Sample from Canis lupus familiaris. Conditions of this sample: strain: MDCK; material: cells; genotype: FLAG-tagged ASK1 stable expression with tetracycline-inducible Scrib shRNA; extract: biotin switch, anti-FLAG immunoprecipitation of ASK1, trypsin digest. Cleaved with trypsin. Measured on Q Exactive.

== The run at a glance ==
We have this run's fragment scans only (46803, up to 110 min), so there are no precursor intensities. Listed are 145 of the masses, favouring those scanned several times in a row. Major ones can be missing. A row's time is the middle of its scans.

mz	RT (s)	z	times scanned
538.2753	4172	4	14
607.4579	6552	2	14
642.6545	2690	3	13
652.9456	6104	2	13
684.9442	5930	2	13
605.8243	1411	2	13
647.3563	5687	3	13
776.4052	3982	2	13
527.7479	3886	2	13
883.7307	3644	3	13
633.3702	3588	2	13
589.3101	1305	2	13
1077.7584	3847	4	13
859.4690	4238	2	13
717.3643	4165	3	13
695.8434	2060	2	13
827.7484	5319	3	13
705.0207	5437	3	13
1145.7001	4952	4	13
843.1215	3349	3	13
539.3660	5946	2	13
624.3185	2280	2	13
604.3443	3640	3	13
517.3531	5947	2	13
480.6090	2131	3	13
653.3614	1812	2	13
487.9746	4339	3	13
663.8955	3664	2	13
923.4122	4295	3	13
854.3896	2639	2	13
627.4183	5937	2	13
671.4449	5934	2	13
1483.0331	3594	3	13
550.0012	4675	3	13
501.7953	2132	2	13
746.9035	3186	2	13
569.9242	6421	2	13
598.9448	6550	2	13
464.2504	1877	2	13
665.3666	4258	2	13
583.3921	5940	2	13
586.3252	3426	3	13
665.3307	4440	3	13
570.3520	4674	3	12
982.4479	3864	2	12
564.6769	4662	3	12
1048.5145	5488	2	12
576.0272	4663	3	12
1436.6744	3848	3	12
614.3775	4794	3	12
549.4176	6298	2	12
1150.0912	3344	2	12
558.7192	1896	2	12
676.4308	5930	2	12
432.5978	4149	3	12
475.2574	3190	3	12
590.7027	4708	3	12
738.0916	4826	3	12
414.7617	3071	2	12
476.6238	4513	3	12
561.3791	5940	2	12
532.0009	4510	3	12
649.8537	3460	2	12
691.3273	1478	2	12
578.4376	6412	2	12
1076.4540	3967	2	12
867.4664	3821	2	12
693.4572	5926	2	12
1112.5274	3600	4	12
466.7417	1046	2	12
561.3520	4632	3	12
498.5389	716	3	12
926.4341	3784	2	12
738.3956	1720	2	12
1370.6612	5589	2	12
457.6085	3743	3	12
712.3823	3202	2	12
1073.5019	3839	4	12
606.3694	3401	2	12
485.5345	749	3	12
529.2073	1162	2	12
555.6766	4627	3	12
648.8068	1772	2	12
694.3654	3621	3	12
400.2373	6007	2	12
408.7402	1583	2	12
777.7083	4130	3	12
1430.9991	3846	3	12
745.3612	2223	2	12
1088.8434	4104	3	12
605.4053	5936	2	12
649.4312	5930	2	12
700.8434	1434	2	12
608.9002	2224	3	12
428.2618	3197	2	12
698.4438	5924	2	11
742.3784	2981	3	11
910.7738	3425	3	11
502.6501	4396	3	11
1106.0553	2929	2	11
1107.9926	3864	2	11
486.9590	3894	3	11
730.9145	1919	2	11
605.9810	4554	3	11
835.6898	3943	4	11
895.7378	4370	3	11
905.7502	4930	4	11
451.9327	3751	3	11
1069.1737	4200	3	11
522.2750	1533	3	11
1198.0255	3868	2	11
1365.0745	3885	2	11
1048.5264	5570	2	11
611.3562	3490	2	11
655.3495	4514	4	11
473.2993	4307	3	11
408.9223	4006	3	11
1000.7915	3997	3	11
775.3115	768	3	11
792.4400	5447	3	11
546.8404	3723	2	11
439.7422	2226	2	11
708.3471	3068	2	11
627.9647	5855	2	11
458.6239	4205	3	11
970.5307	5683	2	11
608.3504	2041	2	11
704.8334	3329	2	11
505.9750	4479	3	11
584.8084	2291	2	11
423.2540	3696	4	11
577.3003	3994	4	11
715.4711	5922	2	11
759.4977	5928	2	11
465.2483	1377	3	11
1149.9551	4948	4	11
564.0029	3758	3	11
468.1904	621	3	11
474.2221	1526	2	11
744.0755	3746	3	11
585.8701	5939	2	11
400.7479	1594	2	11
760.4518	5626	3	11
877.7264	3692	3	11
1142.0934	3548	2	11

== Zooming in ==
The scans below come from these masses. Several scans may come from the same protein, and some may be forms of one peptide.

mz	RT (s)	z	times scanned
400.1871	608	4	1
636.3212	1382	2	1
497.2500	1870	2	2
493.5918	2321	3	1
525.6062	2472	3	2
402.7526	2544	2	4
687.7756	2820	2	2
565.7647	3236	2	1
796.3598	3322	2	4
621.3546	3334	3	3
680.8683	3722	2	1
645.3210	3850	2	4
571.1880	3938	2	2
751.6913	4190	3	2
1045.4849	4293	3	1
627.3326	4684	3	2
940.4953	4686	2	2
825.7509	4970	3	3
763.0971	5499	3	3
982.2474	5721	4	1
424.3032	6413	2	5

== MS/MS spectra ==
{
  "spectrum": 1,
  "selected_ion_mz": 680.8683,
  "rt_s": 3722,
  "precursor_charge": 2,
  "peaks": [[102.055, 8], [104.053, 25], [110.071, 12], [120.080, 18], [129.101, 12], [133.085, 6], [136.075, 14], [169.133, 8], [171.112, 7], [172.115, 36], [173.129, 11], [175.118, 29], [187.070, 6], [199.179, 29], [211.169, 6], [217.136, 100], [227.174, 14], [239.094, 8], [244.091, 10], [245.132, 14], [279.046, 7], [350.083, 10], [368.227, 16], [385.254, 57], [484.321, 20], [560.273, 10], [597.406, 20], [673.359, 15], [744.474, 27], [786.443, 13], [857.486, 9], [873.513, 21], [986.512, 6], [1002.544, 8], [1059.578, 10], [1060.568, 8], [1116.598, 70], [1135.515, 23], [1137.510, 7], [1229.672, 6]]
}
ID: MLGGEEFLVPLR (confidence 99%)
From: Ubiquitin-like protein ISG15 (ISG15, A0A8P0NKJ2)
Peak assignments: 175.118 = y1, 385.254 = y3, 484.321 = y4, 597.406 = y5, 744.474 = y6, 873.513 = y7, 1059.578 = y9, 1116.598 = y10, 1229.672 = y11, 245.132 = b2, 368.227 = y3-NH3, 217.136 = a2, 171.112 = internal LG, 187.070 = internal GE, 244.091 = internal GGE, 102.055 = imm E, 104.053 = imm M, 120.080 = imm F

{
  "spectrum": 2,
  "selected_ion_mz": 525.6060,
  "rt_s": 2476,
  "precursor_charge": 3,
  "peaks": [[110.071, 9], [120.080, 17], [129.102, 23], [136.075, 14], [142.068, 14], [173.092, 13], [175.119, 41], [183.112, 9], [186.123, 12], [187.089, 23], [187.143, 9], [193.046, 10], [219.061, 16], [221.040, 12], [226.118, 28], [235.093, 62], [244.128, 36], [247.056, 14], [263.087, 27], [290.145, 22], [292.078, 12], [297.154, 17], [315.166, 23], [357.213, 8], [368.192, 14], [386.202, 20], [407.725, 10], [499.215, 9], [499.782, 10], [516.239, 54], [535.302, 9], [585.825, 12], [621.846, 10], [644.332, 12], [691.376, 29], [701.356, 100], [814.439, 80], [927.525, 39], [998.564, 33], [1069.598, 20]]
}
ID: LC[+45.9877]AATAAILGKPEDR (confidence 90%)
From: D-dopachrome decarboxylase (DDT, A0A8C0PCE8)
Peak assignments: 175.119 = y1, 290.145 = y2, 516.239 = y4, 644.332 = y5, 701.356 = y6, 814.439 = y7, 407.725 = y7^2+, 927.525 = y8, 998.564 = y9, 499.782 = y9^2+, 1069.598 = y10, 535.302 = y10^2+, 585.825 = y11^2+, 263.087 = b2, 499.215 = y4-NH3, 235.093 = a2, 173.092 = internal AT, 186.123 = internal GK, 193.046 = internal C[+45.9877]A-CO, 221.040 = internal C[+45.9877]A, 226.118 = internal AAT-H2O, 244.128 = internal AAT, 292.078 = internal C[+45.9877]AA, 315.166 = internal AATA, 357.213 = internal TAAI

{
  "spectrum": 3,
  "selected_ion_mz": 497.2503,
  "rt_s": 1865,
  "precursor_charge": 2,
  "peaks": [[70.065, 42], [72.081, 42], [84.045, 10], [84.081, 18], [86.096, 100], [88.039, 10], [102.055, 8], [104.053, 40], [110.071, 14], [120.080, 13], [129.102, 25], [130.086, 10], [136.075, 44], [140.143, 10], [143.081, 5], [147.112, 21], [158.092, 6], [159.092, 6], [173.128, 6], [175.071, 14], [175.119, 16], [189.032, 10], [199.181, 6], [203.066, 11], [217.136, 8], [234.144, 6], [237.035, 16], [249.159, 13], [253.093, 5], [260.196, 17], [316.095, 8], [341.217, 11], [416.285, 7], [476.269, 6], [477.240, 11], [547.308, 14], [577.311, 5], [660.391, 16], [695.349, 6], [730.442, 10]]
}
ID: DSMLASELK (confidence 99%)
From: Ubiquitin-like protein ISG15 (ISG15, A0A8P0NKJ2)
Peak assignments: 147.112 = y1, 260.196 = y2, 476.269 = y4, 547.308 = y5, 660.391 = y6, 203.066 = b2, 129.102 = y1-H2O, 130.086 = y1-NH3, 316.095 = b3-H2O, 88.039 = a1, 175.071 = a2, 84.045 = imm E-H2O, 84.081 = imm K-NH3, 86.096 = imm L/I, 102.055 = imm E, 104.053 = imm M

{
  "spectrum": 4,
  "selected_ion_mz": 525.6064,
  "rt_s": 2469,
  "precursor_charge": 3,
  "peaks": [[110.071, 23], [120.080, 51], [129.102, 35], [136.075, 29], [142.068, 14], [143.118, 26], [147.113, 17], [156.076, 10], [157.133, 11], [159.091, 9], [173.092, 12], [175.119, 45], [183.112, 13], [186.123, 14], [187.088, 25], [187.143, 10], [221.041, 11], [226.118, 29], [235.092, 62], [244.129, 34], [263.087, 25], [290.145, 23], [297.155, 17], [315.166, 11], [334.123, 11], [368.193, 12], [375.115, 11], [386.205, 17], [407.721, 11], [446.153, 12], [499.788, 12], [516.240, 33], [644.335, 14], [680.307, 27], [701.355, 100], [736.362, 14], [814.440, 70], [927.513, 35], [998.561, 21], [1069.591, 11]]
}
Same precursor as scan 2 and at about the same time. The peaks in common include that scan's y5, y6, y7, y7^2+, y8, y9, y9^2+ and y10.
ID: LC[+45.9877]AATAAILGKPEDR (confidence 90%)
From: D-dopachrome decarboxylase (DDT, A0A8C0PCE8)
Peak assignments: 175.119 = y1, 290.145 = y2, 516.240 = y4, 644.335 = y5, 701.355 = y6, 814.440 = y7, 407.721 = y7^2+, 927.513 = y8, 998.561 = y9, 499.788 = y9^2+, 1069.591 = y10, 263.087 = b2, 334.123 = b3, 235.092 = a2, 173.092 = internal AT, 186.123 = internal GK, 221.041 = internal C[+45.9877]A, 226.118 = internal AAT-H2O, 244.129 = internal AAT, 315.166 = internal AATA

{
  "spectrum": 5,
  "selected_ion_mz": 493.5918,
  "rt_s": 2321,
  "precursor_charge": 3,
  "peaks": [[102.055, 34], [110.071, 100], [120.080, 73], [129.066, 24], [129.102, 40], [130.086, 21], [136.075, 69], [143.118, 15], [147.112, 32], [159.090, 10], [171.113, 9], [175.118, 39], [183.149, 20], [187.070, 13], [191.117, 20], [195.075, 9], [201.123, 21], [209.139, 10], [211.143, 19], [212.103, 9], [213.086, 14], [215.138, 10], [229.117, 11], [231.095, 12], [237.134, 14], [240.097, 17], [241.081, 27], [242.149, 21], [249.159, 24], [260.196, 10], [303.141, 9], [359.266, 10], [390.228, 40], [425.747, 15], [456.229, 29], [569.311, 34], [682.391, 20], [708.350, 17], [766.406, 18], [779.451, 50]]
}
ID: EEEGALAPLLSHGR (confidence 90%)
From: AP-1 complex subunit mu-2 (A0A8C0P6S5)
Peak assignments: 175.118 = y1, 456.229 = y4, 569.311 = y5, 682.391 = y6, 779.451 = y7, 390.228 = y7^2+, 425.747 = y8^2+, 241.081 = b2-H2O, 102.055 = a1, 231.095 = a2, 129.066 = internal GA, 183.149 = internal PL-CO, 187.070 = internal EG, 201.123 = internal LS, 211.143 = internal PL, 242.149 = internal GAL, 110.071 = imm H

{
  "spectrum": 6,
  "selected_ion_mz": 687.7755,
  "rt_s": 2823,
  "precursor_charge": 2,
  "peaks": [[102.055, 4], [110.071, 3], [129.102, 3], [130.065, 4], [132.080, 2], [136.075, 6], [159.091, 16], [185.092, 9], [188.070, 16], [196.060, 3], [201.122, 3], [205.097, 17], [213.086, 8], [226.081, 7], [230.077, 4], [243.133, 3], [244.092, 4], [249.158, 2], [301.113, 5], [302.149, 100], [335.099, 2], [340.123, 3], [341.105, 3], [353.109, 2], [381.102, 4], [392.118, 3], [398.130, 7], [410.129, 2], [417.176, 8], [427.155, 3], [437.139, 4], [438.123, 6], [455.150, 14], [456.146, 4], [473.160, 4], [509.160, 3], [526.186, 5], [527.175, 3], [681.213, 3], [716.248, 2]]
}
ID: ENDGGAGDLEDPW (confidence 99%)
From: Protein phosphatase 1B (PPM1B, A0A8C0QP47)
Peak assignments: 205.097 = y1, 302.149 = y2, 417.176 = y3, 244.092 = b2, 473.160 = b5, 716.248 = b8, 226.081 = b2-H2O, 341.105 = b3-H2O, 398.130 = b4-H2O, 455.150 = b5-H2O, 526.186 = b6-H2O, 527.175 = b6-NH3, 102.055 = a1, 185.092 = internal DP-CO, 213.086 = internal DP, 230.077 = internal ND, 243.133 = internal LE, 301.113 = internal DGGA, 159.091 = imm W

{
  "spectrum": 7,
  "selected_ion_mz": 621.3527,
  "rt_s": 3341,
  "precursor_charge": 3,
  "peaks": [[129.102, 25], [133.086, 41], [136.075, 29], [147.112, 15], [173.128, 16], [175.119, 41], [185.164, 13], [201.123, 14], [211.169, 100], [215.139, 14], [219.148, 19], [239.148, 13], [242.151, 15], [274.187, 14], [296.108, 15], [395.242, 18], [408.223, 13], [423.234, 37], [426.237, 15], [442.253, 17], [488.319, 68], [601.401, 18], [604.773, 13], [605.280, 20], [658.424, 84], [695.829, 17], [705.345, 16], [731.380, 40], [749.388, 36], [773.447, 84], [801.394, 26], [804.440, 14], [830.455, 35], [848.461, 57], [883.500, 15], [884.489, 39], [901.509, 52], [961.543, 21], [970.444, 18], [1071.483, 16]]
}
ID: LATHPAGTVLQDGISLIR (confidence 99%)
From: Ubiquitin-like protein ISG15 (ISG15, A0A8P0NKJ2)
Peak assignments: 175.119 = y1, 488.319 = y4, 601.401 = y5, 658.424 = y6, 773.447 = y7, 901.509 = y8, 423.234 = b4, 749.388 = b8, 848.461 = b9, 961.543 = b10, 731.380 = b15^2+, 883.500 = y8-H2O, 884.489 = y8-NH3, 442.253 = y8-H2O^2+, 830.455 = b9-H2O, 395.242 = a4, 173.128 = internal TV-CO, 201.123 = internal TV, 242.151 = internal LQ

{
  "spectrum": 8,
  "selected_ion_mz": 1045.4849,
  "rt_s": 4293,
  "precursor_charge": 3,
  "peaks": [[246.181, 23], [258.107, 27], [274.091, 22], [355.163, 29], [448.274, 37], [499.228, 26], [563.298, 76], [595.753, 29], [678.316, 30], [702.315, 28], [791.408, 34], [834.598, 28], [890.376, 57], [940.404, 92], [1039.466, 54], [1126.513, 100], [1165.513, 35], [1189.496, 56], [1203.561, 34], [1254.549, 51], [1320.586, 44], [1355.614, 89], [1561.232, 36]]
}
ID: GQFHEYQESTIGAAFLTQSVC[+45.9877]LDDTTVK (confidence 90%)
From: small monomeric GTPase (RAB5B, A0A8I3RUF5)
Peak assignments: 246.181 = y2, 448.274 = y4, 563.298 = y5, 791.408 = y7, 940.404 = y8, 1039.466 = y9, 1126.513 = y10, 1254.549 = y11, 1355.614 = y12, 678.316 = y12^2+, 890.376 = b7, 1320.586 = b11, 1189.496 = b10-H2O, 595.753 = b10-NH3^2+, 258.107 = internal QE

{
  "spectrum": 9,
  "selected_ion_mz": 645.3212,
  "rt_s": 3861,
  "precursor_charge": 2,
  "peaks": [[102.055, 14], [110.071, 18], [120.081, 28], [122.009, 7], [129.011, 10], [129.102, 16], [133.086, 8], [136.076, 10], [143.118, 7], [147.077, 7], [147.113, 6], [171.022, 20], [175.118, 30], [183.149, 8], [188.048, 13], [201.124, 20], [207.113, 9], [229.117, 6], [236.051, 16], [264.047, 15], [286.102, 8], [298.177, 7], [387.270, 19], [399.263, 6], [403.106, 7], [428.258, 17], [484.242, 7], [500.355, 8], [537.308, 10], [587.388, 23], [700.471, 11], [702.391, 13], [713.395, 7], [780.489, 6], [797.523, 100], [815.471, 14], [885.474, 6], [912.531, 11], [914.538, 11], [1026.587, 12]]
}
ID: NC[+45.9877]NDPLSILVR (confidence 90%)
From: Ubiquitin-like protein ISG15 (ISG15, A0A8P0NKJ2)
Peak assignments: 175.118 = y1, 387.270 = y3, 500.355 = y4, 587.388 = y5, 700.471 = y6, 797.523 = y7, 399.263 = y7^2+, 1026.587 = y9, 264.047 = b2, 780.489 = y7-NH3, 236.051 = a2, 201.124 = internal LS, 298.177 = internal PLS

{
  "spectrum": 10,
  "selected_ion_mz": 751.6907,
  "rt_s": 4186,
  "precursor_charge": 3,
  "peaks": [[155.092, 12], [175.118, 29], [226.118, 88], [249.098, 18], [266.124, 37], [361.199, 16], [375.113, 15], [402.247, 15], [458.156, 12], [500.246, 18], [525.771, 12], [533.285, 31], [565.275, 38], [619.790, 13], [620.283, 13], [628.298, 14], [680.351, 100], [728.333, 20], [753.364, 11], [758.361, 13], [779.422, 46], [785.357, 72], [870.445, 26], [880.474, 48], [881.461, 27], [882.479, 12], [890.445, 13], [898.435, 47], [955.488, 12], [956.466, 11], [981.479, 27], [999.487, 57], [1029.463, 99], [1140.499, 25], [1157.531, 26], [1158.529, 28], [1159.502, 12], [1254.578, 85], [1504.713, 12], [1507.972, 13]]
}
ID: HQLGEYGLTPQC[+45.9877]TVFMNLR (confidence 90%)
From: Ubiquitin-like protein ISG15 (ISG15, A0A8P0NKJ2)
Peak assignments: 175.118 = y1, 402.247 = y3, 533.285 = y4, 680.351 = y5, 779.422 = y6, 880.474 = y7, 1029.463 = y8, 1157.531 = y9, 1254.578 = y10, 266.124 = b2, 565.275 = b5, 728.333 = b6, 785.357 = b7, 898.435 = b8, 999.487 = b9, 500.246 = b9^2+, 1140.499 = y9-NH3, 249.098 = b2-NH3, 361.199 = b3-H2O, 981.479 = b9-H2O, 870.445 = a8, 226.118 = internal PQ, 375.113 = internal PQC[+45.9877], 1158.529 = y9 M+1

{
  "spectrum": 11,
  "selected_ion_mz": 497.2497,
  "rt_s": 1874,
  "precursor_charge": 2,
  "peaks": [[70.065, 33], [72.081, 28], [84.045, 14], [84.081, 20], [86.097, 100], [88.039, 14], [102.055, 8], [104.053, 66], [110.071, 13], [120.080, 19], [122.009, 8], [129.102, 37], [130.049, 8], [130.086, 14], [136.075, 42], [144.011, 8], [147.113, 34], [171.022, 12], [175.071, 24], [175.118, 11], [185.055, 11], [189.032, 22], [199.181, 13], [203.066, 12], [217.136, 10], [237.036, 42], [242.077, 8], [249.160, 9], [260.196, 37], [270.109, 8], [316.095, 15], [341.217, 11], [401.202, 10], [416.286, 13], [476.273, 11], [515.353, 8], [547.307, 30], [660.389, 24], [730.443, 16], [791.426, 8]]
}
The same precursor as scan 3 and at about the same time. The peaks in common include scan 3's b2, y1, y2, y4, y5 and y6.
ID: DSMLASELK (confidence 99%)
From: Ubiquitin-like protein ISG15 (ISG15, A0A8P0NKJ2)
Peak assignments: 147.113 = y1, 260.196 = y2, 476.273 = y4, 547.307 = y5, 660.389 = y6, 791.426 = y7, 203.066 = b2, 129.102 = y1-H2O, 130.086 = y1-NH3, 185.055 = b2-H2O, 316.095 = b3-H2O, 88.039 = a1, 175.071 = a2, 401.202 = internal LASE, 84.045 = imm E-H2O, 84.081 = imm K-NH3, 86.097 = imm L/I, 102.055 = imm E, 104.053 = imm M

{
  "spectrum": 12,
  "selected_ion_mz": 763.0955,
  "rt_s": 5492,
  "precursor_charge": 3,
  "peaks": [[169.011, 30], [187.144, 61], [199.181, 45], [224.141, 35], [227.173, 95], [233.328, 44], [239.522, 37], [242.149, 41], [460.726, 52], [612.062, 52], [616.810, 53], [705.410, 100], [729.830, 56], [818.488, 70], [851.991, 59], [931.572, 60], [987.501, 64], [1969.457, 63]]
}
ID: LLIAGTESSDLQQILSLLGSTK (confidence 60%)
From: Solute carrier family 3 member 2 (SLC3A2, A0A8C0MLF6), if the peptide is right
Peak assignments: 705.410 = y7, 818.488 = y8, 931.572 = y9, 227.173 = b2, 987.501 = b10, 199.181 = a2, 242.149 = internal LQ

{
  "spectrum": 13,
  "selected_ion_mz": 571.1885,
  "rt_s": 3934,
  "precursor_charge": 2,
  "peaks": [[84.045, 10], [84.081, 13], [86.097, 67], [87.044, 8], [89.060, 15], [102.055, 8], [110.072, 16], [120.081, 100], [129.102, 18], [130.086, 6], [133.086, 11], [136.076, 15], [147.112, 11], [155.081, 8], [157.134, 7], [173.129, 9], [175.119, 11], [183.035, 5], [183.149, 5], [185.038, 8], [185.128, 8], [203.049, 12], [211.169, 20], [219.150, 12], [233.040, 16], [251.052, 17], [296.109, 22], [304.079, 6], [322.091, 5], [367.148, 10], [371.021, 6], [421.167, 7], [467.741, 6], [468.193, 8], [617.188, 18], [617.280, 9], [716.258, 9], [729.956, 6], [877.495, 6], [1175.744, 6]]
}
ID: EC[+45.9877]FVC[+45.9877]TAC[+45.9877]K (confidence 90%)
From: Four and a half LIM domains 2 (FHL2, A0A8C0PHY3)
Peak assignments: 147.112 = y1, 296.109 = y2, 367.148 = y3, 468.193 = y4, 617.188 = y5, 716.258 = y6, 129.102 = y1-H2O, 130.086 = y1-NH3, 102.055 = a1, 251.052 = a2, 84.045 = imm E-H2O, 84.081 = imm K-NH3, 120.081 = imm F

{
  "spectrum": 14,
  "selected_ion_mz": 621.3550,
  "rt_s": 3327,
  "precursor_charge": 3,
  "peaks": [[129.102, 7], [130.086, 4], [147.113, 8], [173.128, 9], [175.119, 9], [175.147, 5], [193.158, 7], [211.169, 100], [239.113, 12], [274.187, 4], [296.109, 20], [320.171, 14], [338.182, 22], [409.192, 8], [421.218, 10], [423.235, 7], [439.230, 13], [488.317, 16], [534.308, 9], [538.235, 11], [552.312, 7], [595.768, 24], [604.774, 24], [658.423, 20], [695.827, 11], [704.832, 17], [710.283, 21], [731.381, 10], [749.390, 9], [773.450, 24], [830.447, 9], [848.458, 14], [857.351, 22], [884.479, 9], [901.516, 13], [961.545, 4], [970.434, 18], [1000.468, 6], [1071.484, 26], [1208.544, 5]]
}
The same precursor as scan 7 and at about the same time. Recurring here: that scan's b9, b10, b15^2+, y1, y4, y6, y7 and y8.
ID: LATHPAGTVLQDGISLIR (confidence 99%)
From: Ubiquitin-like protein ISG15 (ISG15, A0A8P0NKJ2)
Peak assignments: 175.119 = y1, 488.317 = y4, 658.423 = y6, 773.450 = y7, 901.516 = y8, 423.235 = b4, 749.390 = b8, 848.458 = b9, 961.545 = b10, 731.381 = b15^2+, 884.479 = y8-NH3, 830.447 = b9-H2O

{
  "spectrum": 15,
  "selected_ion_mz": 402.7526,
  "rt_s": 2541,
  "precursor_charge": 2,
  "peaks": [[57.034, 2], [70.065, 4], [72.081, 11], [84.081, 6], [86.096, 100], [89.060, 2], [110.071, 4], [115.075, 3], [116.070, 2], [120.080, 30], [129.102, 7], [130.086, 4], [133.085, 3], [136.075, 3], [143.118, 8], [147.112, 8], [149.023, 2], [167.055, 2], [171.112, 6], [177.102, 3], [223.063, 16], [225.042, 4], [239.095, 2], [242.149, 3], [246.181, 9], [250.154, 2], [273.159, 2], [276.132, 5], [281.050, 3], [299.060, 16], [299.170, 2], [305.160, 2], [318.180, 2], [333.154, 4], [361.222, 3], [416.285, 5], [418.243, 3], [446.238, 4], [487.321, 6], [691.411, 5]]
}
ID: LGFAGLVK (confidence 99%)
From: T-complex protein 1 subunit epsilon (CCT5, A0A8C0TIJ9)
Peak assignments: 147.112 = y1, 246.181 = y2, 416.285 = y4, 487.321 = y5, 691.411 = y7, 171.112 = b2, 318.180 = b3, 446.238 = b5, 129.102 = y1-H2O, 130.086 = y1-NH3, 143.118 = a2, 418.243 = a5, 242.149 = internal AGL, 276.132 = internal GFA, 333.154 = internal GFAG, 72.081 = imm V, 84.081 = imm K-NH3, 86.096 = imm L/I, 120.080 = imm F

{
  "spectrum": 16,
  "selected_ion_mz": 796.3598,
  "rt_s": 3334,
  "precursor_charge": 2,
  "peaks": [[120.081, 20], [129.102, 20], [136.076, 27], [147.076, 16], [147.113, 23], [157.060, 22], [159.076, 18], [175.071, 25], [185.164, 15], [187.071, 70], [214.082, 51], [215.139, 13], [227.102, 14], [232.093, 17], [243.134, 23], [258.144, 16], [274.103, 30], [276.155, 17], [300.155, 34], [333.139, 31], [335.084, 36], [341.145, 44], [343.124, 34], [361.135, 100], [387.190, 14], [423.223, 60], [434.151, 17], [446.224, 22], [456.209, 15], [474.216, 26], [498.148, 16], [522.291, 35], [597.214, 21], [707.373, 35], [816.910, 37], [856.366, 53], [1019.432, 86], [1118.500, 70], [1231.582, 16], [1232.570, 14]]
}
ID: SSGEIVYC[+45.9877]GQVFEK (confidence 90%)
From: 60S ribosomal protein L18a (LOC119864697, A0A8C0NQB7)
Peak assignments: 147.113 = y1, 276.155 = y2, 423.223 = y3, 522.291 = y4, 707.373 = y6, 856.366 = y7, 1019.432 = y8, 1118.500 = y9, 1231.582 = y10, 175.071 = b2, 232.093 = b3, 361.135 = b4, 474.216 = b5, 129.102 = y1-H2O, 258.144 = y2-H2O, 157.060 = b2-H2O, 214.082 = b3-H2O, 343.124 = b4-H2O, 456.209 = b5-H2O, 147.076 = a2, 333.139 = a4, 446.224 = a5, 159.076 = internal GE-CO, 187.071 = internal GE, 215.139 = internal EI-CO, 243.134 = internal EI, 274.103 = internal SGE, 300.155 = internal GEI, 335.084 = internal C[+45.9877]GQ, 387.190 = internal SGEI, 434.151 = internal C[+45.9877]GQV, 498.148 = internal YC[+45.9877]GQ, 120.081 = imm F, 136.076 = imm Y

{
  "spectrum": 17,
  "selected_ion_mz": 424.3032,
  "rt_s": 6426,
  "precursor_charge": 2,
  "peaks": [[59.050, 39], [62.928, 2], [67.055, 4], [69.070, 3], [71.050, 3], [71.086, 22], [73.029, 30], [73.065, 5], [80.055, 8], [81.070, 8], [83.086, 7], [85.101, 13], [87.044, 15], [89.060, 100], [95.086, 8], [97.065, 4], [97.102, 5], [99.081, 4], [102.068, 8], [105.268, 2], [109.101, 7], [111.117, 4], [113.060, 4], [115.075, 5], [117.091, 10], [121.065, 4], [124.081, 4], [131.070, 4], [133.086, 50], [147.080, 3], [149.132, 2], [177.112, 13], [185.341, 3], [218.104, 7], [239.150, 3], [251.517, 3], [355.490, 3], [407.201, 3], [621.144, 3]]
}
ID: no reliable match

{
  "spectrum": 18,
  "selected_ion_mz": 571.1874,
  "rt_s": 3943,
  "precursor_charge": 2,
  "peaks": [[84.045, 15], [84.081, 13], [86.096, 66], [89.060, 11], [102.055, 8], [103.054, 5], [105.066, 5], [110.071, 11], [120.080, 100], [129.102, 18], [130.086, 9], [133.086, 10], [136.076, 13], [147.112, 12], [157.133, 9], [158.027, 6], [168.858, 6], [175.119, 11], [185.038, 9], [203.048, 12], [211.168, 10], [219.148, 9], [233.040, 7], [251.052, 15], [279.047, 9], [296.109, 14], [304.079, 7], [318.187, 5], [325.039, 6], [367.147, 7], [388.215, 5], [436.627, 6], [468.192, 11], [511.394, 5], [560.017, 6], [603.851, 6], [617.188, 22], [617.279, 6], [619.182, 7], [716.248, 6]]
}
Same precursor as scan 13 and at about the same time. Shared peaks include scan 13's y1, y2, y3, y4, y5 and y6.
ID: EC[+45.9877]FVC[+45.9877]TAC[+45.9877]K (confidence 90%)
From: Four and a half LIM domains 2 (FHL2, A0A8C0PHY3)
Peak assignments: 147.112 = y1, 296.109 = y2, 367.147 = y3, 468.192 = y4, 617.188 = y5, 716.248 = y6, 279.047 = b2, 129.102 = y1-H2O, 130.086 = y1-NH3, 102.055 = a1, 251.052 = a2, 84.045 = imm E-H2O, 84.081 = imm K-NH3, 120.080 = imm F

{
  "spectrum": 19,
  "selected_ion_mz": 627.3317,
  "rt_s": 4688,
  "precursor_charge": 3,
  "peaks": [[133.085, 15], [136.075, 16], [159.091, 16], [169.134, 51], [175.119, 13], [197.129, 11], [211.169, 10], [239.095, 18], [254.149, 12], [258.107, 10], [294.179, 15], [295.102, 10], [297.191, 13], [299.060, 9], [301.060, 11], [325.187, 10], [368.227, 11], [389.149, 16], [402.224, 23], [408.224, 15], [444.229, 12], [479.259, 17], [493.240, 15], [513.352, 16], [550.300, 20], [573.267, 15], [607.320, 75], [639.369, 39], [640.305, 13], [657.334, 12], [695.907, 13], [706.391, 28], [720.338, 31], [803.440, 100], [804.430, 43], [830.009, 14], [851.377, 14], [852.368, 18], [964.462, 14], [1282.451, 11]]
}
ID: LAMQEFMILPVGAANFK (confidence 99%)
From: phosphopyruvate hydratase (ENO1, A0A8P0PFC0)
Peak assignments: 294.179 = y2, 408.224 = y3, 479.259 = y4, 550.300 = y5, 607.320 = y6, 706.391 = y7, 803.440 = y8, 402.224 = y8^2+, 444.229 = b4, 573.267 = b5, 720.338 = b6, 851.377 = b7, 964.462 = b8, 169.134 = internal PV-CO, 197.129 = internal PV, 254.149 = internal PVG, 258.107 = internal QE, 325.187 = internal PVGA, 389.149 = internal MQE

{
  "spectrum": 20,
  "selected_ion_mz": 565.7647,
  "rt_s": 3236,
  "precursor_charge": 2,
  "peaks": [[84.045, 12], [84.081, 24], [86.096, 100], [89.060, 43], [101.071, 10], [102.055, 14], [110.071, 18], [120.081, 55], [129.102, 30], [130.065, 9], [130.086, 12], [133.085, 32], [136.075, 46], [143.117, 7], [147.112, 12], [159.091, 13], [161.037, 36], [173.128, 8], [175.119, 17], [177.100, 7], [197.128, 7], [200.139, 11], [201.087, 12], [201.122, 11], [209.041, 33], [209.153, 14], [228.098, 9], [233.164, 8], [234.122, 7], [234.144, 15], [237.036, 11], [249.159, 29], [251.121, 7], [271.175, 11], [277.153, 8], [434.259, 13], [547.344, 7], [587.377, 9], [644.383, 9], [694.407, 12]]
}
ID: SC[+45.9877]AEFLSLSK (confidence 45%); else SC[+45.9877]AEFLSISK (confidence 45%)
I/L variants: identical fragment masses.
From: ATP synthase peripheral stalk subunit d, mitochondrial (A0A8P0NSU8)
Peak assignments, assuming the first: 147.112 = y1, 234.144 = y2, 434.259 = y4, 547.344 = y5, 694.407 = y6, 237.036 = b2, 129.102 = y1-H2O, 130.086 = y1-NH3, 209.041 = a2, 84.045 = imm E-H2O, 84.081 = imm K-NH3, 86.096 = imm L/I, 102.055 = imm E, 120.081 = imm F

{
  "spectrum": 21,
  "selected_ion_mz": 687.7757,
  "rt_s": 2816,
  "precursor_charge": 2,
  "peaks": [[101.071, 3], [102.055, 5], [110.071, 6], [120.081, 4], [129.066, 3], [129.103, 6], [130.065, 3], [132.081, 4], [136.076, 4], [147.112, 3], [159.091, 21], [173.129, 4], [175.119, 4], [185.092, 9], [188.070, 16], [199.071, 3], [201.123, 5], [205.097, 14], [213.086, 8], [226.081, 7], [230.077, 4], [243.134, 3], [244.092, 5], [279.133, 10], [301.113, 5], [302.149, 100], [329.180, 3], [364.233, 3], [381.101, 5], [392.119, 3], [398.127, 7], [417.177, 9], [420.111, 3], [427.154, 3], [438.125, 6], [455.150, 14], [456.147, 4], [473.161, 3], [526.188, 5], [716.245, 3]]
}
The same precursor as scan 6 and at about the same time. Recurring here: scan 6's b2, b5, b8, y1, y2 and y3.
ID: ENDGGAGDLEDPW (confidence 99%)
From: Protein phosphatase 1B (PPM1B, A0A8C0QP47)
Peak assignments: 205.097 = y1, 302.149 = y2, 417.177 = y3, 244.092 = b2, 473.161 = b5, 716.245 = b8, 226.081 = b2-H2O, 398.127 = b4-H2O, 455.150 = b5-H2O, 526.188 = b6-H2O, 102.055 = a1, 101.071 = internal GA-CO, 129.066 = internal GA, 185.092 = internal DP-CO, 213.086 = internal DP, 230.077 = internal ND, 243.134 = internal LE, 301.113 = internal DGGA, 159.091 = imm W

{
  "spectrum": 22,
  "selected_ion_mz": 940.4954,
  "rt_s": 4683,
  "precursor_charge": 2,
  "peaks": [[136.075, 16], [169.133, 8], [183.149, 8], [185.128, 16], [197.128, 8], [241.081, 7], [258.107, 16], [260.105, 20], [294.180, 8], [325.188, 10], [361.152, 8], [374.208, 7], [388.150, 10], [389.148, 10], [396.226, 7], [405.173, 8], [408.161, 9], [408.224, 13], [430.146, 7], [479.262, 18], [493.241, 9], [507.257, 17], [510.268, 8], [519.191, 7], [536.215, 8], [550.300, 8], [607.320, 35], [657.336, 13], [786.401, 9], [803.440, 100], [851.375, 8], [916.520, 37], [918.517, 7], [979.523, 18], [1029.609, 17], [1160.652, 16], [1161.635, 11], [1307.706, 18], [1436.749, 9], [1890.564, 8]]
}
Same neutral mass as scan 19, at another charge and at about the same time. Recurring here: scan 19's b7, y2, y3, y4, y5, y6 and y8.
ID: LAMQEFMILPVGAANFK (confidence 99%)
From: phosphopyruvate hydratase (ENO1, A0A8P0PFC0)
Peak assignments: 294.180 = y2, 408.224 = y3, 479.262 = y4, 550.300 = y5, 607.320 = y6, 803.440 = y8, 916.520 = y9, 1029.609 = y10, 1160.652 = y11, 1307.706 = y12, 1436.749 = y13, 185.128 = b2, 851.375 = b7, 786.401 = y8-NH3, 169.133 = internal PV-CO, 197.128 = internal PV, 258.107 = internal QE, 260.105 = internal MQ, 325.188 = internal PVGA, 389.148 = internal MQE, 396.226 = internal PVGAA, 405.173 = internal QEF, 408.161 = internal EFM, 510.268 = internal PVGAAN, 536.215 = internal MQEF

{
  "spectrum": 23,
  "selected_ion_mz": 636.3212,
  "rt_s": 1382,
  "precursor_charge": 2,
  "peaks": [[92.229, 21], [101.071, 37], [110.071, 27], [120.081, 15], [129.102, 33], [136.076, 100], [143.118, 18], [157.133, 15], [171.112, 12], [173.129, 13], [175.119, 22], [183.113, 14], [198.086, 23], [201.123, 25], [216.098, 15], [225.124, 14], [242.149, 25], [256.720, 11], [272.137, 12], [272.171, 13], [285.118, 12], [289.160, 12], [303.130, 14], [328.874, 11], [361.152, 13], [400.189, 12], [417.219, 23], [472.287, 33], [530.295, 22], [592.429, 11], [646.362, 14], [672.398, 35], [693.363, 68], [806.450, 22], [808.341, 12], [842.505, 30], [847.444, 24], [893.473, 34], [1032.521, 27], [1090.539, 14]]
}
ID: YSQSIYIQNR (confidence 99%)
From: Plakophilin-2 (PKP2, A0A8C0PIH0)
Peak assignments: 175.119 = y1, 289.160 = y2, 417.219 = y3, 530.295 = y4, 693.363 = y5, 806.450 = y6, 893.473 = y7, 272.137 = y2-NH3, 400.189 = y3-NH3, 1090.539 = y9-H2O, 361.152 = b3-H2O, 285.118 = internal SQS-H2O, 303.130 = internal SQS, 101.071 = imm Q, 136.076 = imm Y

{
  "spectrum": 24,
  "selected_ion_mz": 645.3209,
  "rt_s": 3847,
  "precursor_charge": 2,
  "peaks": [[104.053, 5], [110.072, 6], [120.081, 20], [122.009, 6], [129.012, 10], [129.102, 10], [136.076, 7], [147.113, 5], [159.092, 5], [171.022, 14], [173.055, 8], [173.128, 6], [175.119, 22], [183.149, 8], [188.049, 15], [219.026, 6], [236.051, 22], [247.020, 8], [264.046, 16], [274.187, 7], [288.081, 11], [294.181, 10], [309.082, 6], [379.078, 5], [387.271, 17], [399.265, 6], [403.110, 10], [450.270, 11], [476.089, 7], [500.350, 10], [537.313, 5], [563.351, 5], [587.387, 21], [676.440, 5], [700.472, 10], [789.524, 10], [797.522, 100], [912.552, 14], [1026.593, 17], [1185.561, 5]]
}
Same precursor as scan 9 and at about the same time. Shared peaks include that scan's y1, y3, y4, y5, y6, y7, y7^2+ and y9.
ID: NC[+45.9877]NDPLSILVR (confidence 90%)
From: Ubiquitin-like protein ISG15 (ISG15, A0A8P0NKJ2)
Peak assignments: 175.119 = y1, 274.187 = y2, 387.271 = y3, 500.350 = y4, 587.387 = y5, 700.472 = y6, 797.522 = y7, 399.265 = y7^2+, 912.552 = y8, 1026.593 = y9, 264.046 = b2, 247.020 = b2-NH3, 476.089 = b4-NH3, 236.051 = a2

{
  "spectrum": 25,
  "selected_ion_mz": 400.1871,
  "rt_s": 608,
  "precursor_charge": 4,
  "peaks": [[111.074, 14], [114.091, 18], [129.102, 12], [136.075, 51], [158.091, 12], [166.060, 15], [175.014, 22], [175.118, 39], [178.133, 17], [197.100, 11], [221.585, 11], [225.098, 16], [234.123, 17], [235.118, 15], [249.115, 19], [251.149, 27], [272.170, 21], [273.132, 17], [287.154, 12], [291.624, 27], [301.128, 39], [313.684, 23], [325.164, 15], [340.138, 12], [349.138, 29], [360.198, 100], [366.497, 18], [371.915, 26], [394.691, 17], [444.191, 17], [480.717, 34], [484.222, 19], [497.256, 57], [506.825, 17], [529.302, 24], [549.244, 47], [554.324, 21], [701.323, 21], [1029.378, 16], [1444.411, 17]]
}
ID: IHYSHGDYQHGQR (confidence 99%)
From: Plakophilin-2 (PKP2, A0A8C0PIH0)
Peak assignments: 175.118 = y1, 360.198 = y3, 497.256 = y4, 394.691 = y6^2+, 480.717 = y8^2+, 549.244 = y9^2+, 366.497 = y9^3+, 371.915 = y12^4+, 251.149 = b2, 158.091 = y1-NH3, 197.100 = internal SH-CO, 225.098 = internal SH, 273.132 = internal HY-CO, 301.128 = internal HY, 136.075 = imm Y

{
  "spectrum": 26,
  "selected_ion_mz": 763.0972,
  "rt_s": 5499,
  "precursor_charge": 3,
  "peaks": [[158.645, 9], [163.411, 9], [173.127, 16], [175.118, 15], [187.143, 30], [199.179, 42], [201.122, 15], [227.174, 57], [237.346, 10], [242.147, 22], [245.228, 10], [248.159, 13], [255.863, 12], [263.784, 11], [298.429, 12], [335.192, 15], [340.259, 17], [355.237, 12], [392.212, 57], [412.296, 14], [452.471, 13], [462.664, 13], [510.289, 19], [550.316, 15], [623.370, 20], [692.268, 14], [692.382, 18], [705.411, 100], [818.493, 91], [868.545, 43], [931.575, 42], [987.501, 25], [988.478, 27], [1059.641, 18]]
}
ID: LLIAGTESSDLQQILSLLGSTK (confidence 90%)
From: Solute carrier family 3 member 2 (SLC3A2, A0A8C0MLF6)
Peak assignments: 248.159 = y2, 335.192 = y3, 392.212 = y4, 705.411 = y7, 818.493 = y8, 931.575 = y9, 1059.641 = y10, 227.174 = b2, 340.259 = b3, 987.501 = b10, 199.179 = a2, 173.127 = internal LS-CO, 201.122 = internal LS, 242.147 = internal LQ

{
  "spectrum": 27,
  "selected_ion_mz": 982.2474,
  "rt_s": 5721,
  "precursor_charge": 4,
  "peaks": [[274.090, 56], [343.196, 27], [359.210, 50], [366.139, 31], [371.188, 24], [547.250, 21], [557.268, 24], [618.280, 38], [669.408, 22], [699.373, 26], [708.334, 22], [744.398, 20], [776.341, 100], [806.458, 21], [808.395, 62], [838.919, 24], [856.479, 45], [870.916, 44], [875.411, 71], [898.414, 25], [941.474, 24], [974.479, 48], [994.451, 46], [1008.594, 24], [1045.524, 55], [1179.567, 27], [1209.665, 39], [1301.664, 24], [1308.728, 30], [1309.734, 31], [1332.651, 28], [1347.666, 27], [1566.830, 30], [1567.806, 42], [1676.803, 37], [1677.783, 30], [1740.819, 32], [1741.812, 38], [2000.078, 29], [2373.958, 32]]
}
ID: VNVTVRPGLAM[+15.9949]AVN[+0.9840]GSPEPC[+45.9877]AQLLISSIAVVGTAEENR (confidence 50%)
From: D-dopachrome decarboxylase (DDT, A0A8C0PCE8), if the peptide is right
Peak assignments: 547.250 = y4, 618.280 = y5, 776.341 = y7, 875.411 = y8, 974.479 = y9, 1045.524 = y10, 1332.651 = y13, 669.408 = b6, 806.458 = b8-NH3, 1566.830 = b31-H2O^2+, 557.268 = internal PGLAM[+15.9949]A

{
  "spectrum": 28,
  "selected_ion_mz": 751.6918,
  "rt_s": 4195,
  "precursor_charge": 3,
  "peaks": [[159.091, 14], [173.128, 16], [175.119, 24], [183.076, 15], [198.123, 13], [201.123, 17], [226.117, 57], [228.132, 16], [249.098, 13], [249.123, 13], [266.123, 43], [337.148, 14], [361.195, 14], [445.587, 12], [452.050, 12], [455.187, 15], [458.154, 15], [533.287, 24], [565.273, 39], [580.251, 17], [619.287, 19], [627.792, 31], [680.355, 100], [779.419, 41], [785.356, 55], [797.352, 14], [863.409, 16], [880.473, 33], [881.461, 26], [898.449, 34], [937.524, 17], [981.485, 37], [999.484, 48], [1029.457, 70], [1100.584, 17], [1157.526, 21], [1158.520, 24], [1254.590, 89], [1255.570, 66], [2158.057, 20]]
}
The same precursor as scan 10 and at about the same time. Shared peaks include that scan's y1, y4, y5, y6, y7, y8, y9 and y10.
ID: HQLGEYGLTPQC[+45.9877]TVFMNLR (confidence 90%)
From: Ubiquitin-like protein ISG15 (ISG15, A0A8P0NKJ2)
Peak assignments: 175.119 = y1, 533.287 = y4, 680.355 = y5, 779.419 = y6, 880.473 = y7, 1029.457 = y8, 1157.526 = y9, 1254.590 = y10, 627.792 = y10^2+, 266.123 = b2, 565.273 = b5, 785.356 = b7, 898.449 = b8, 999.484 = b9, 619.287 = y10-NH3^2+, 249.098 = b2-NH3, 361.195 = b3-H2O, 981.485 = b9-H2O, 173.128 = internal TV-CO, 198.123 = internal PQ-CO, 201.123 = internal TV, 226.117 = internal PQ, 228.132 = internal NL, 1158.520 = y9 M+1

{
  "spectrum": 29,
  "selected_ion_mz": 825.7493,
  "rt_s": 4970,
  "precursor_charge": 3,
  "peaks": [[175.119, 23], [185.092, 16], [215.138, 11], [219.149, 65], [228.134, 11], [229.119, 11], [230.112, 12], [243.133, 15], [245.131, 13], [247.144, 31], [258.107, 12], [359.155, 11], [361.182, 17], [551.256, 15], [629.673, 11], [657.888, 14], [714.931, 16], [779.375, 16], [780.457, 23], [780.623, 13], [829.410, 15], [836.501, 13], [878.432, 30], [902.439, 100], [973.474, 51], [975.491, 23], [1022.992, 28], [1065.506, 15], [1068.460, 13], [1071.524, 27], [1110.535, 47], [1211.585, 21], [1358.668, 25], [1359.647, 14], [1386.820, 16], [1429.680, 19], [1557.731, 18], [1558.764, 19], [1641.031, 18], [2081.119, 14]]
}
ID: VFTTQELVQAFTHAPAMLEADR (confidence 90%)
From: Activator of 90 kDa heat shock protein ATPase homolog 1 (AHSA1, A0A8C0MDY8)
Peak assignments: 175.119 = y1, 361.182 = y3, 902.439 = y8, 973.474 = y9, 1110.535 = y10, 1211.585 = y11, 1429.680 = y13, 1557.731 = y14, 779.375 = y14^2+, 247.144 = b2, 219.149 = a2, 215.138 = internal EL-CO, 228.134 = internal VQ, 230.112 = internal TQ, 243.133 = internal EL, 245.131 = internal ML, 258.107 = internal QE, 359.155 = internal TQE

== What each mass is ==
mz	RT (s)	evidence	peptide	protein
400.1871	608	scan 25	IHYSHGDYQHGQR	PKP2
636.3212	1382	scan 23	YSQSIYIQNR	PKP2
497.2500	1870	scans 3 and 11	DSMLASELK	ISG15
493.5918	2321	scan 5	EEEGALAPLLSHGR	AP-1 complex subunit mu-2 (A0A8C0P6S5)
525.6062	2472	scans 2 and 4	LC[+45.9877]AATAAILGKPEDR	DDT
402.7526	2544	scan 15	LGFAGLVK	CCT5
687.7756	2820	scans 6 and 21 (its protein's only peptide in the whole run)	ENDGGAGDLEDPW	PPM1B (rests on one peptide)
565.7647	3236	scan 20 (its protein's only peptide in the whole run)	SC[+45.9877]AEFLSLSK (I or L uncertain)	ATP synthase peripheral stalk subunit d, mitochondrial (A0A8P0NSU8) (rests on one peptide)
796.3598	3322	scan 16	SSGEIVYC[+45.9877]GQVFEK	60S ribosomal protein L18a (A0A8C0NQB7)
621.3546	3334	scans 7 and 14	LATHPAGTVLQDGISLIR	ISG15
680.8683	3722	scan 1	MLGGEEFLVPLR	ISG15
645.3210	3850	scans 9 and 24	NC[+45.9877]NDPLSILVR	ISG15
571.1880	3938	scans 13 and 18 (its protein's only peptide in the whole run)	EC[+45.9877]FVC[+45.9877]TAC[+45.9877]K	FHL2 (rests on one peptide)
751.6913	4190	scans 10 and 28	HQLGEYGLTPQC[+45.9877]TVFMNLR	ISG15
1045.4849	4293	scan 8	GQFHEYQESTIGAAFLTQSVC[+45.9877]LDDTTVK	RAB5B
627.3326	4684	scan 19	LAMQEFMILPVGAANFK	ENO1
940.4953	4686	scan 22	LAMQEFMILPVGAANFK	ENO1
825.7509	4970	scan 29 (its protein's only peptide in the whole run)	VFTTQELVQAFTHAPAMLEADR	AHSA1 (rests on one peptide)
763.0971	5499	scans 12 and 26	LLIAGTESSDLQQILSLLGSTK	SLC3A2
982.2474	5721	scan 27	VNVTVRPGLAM[+15.9949]AVN[+0.9840]GSPEPC[+45.9877]AQLLISSIAVVGTAEENR (only a guess)	DDT, if the peptide is right
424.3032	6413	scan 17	unknown	-

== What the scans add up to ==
- Scans 1, 3, 7, 9, 10, 11, 14, 24 and 28: 5 peptides of Ubiquitin-like protein ISG15 (ISG15, A0A8P0NKJ2). These scans cover residues 15-35, 51-68, 83-93 and 141-159 of its 174 residues.
- Scans 23 and 25: 2 peptides of Plakophilin-2 (PKP2, A0A8C0PIH0). These scans cover residues 220-232 and 642-651 of its 937 residues.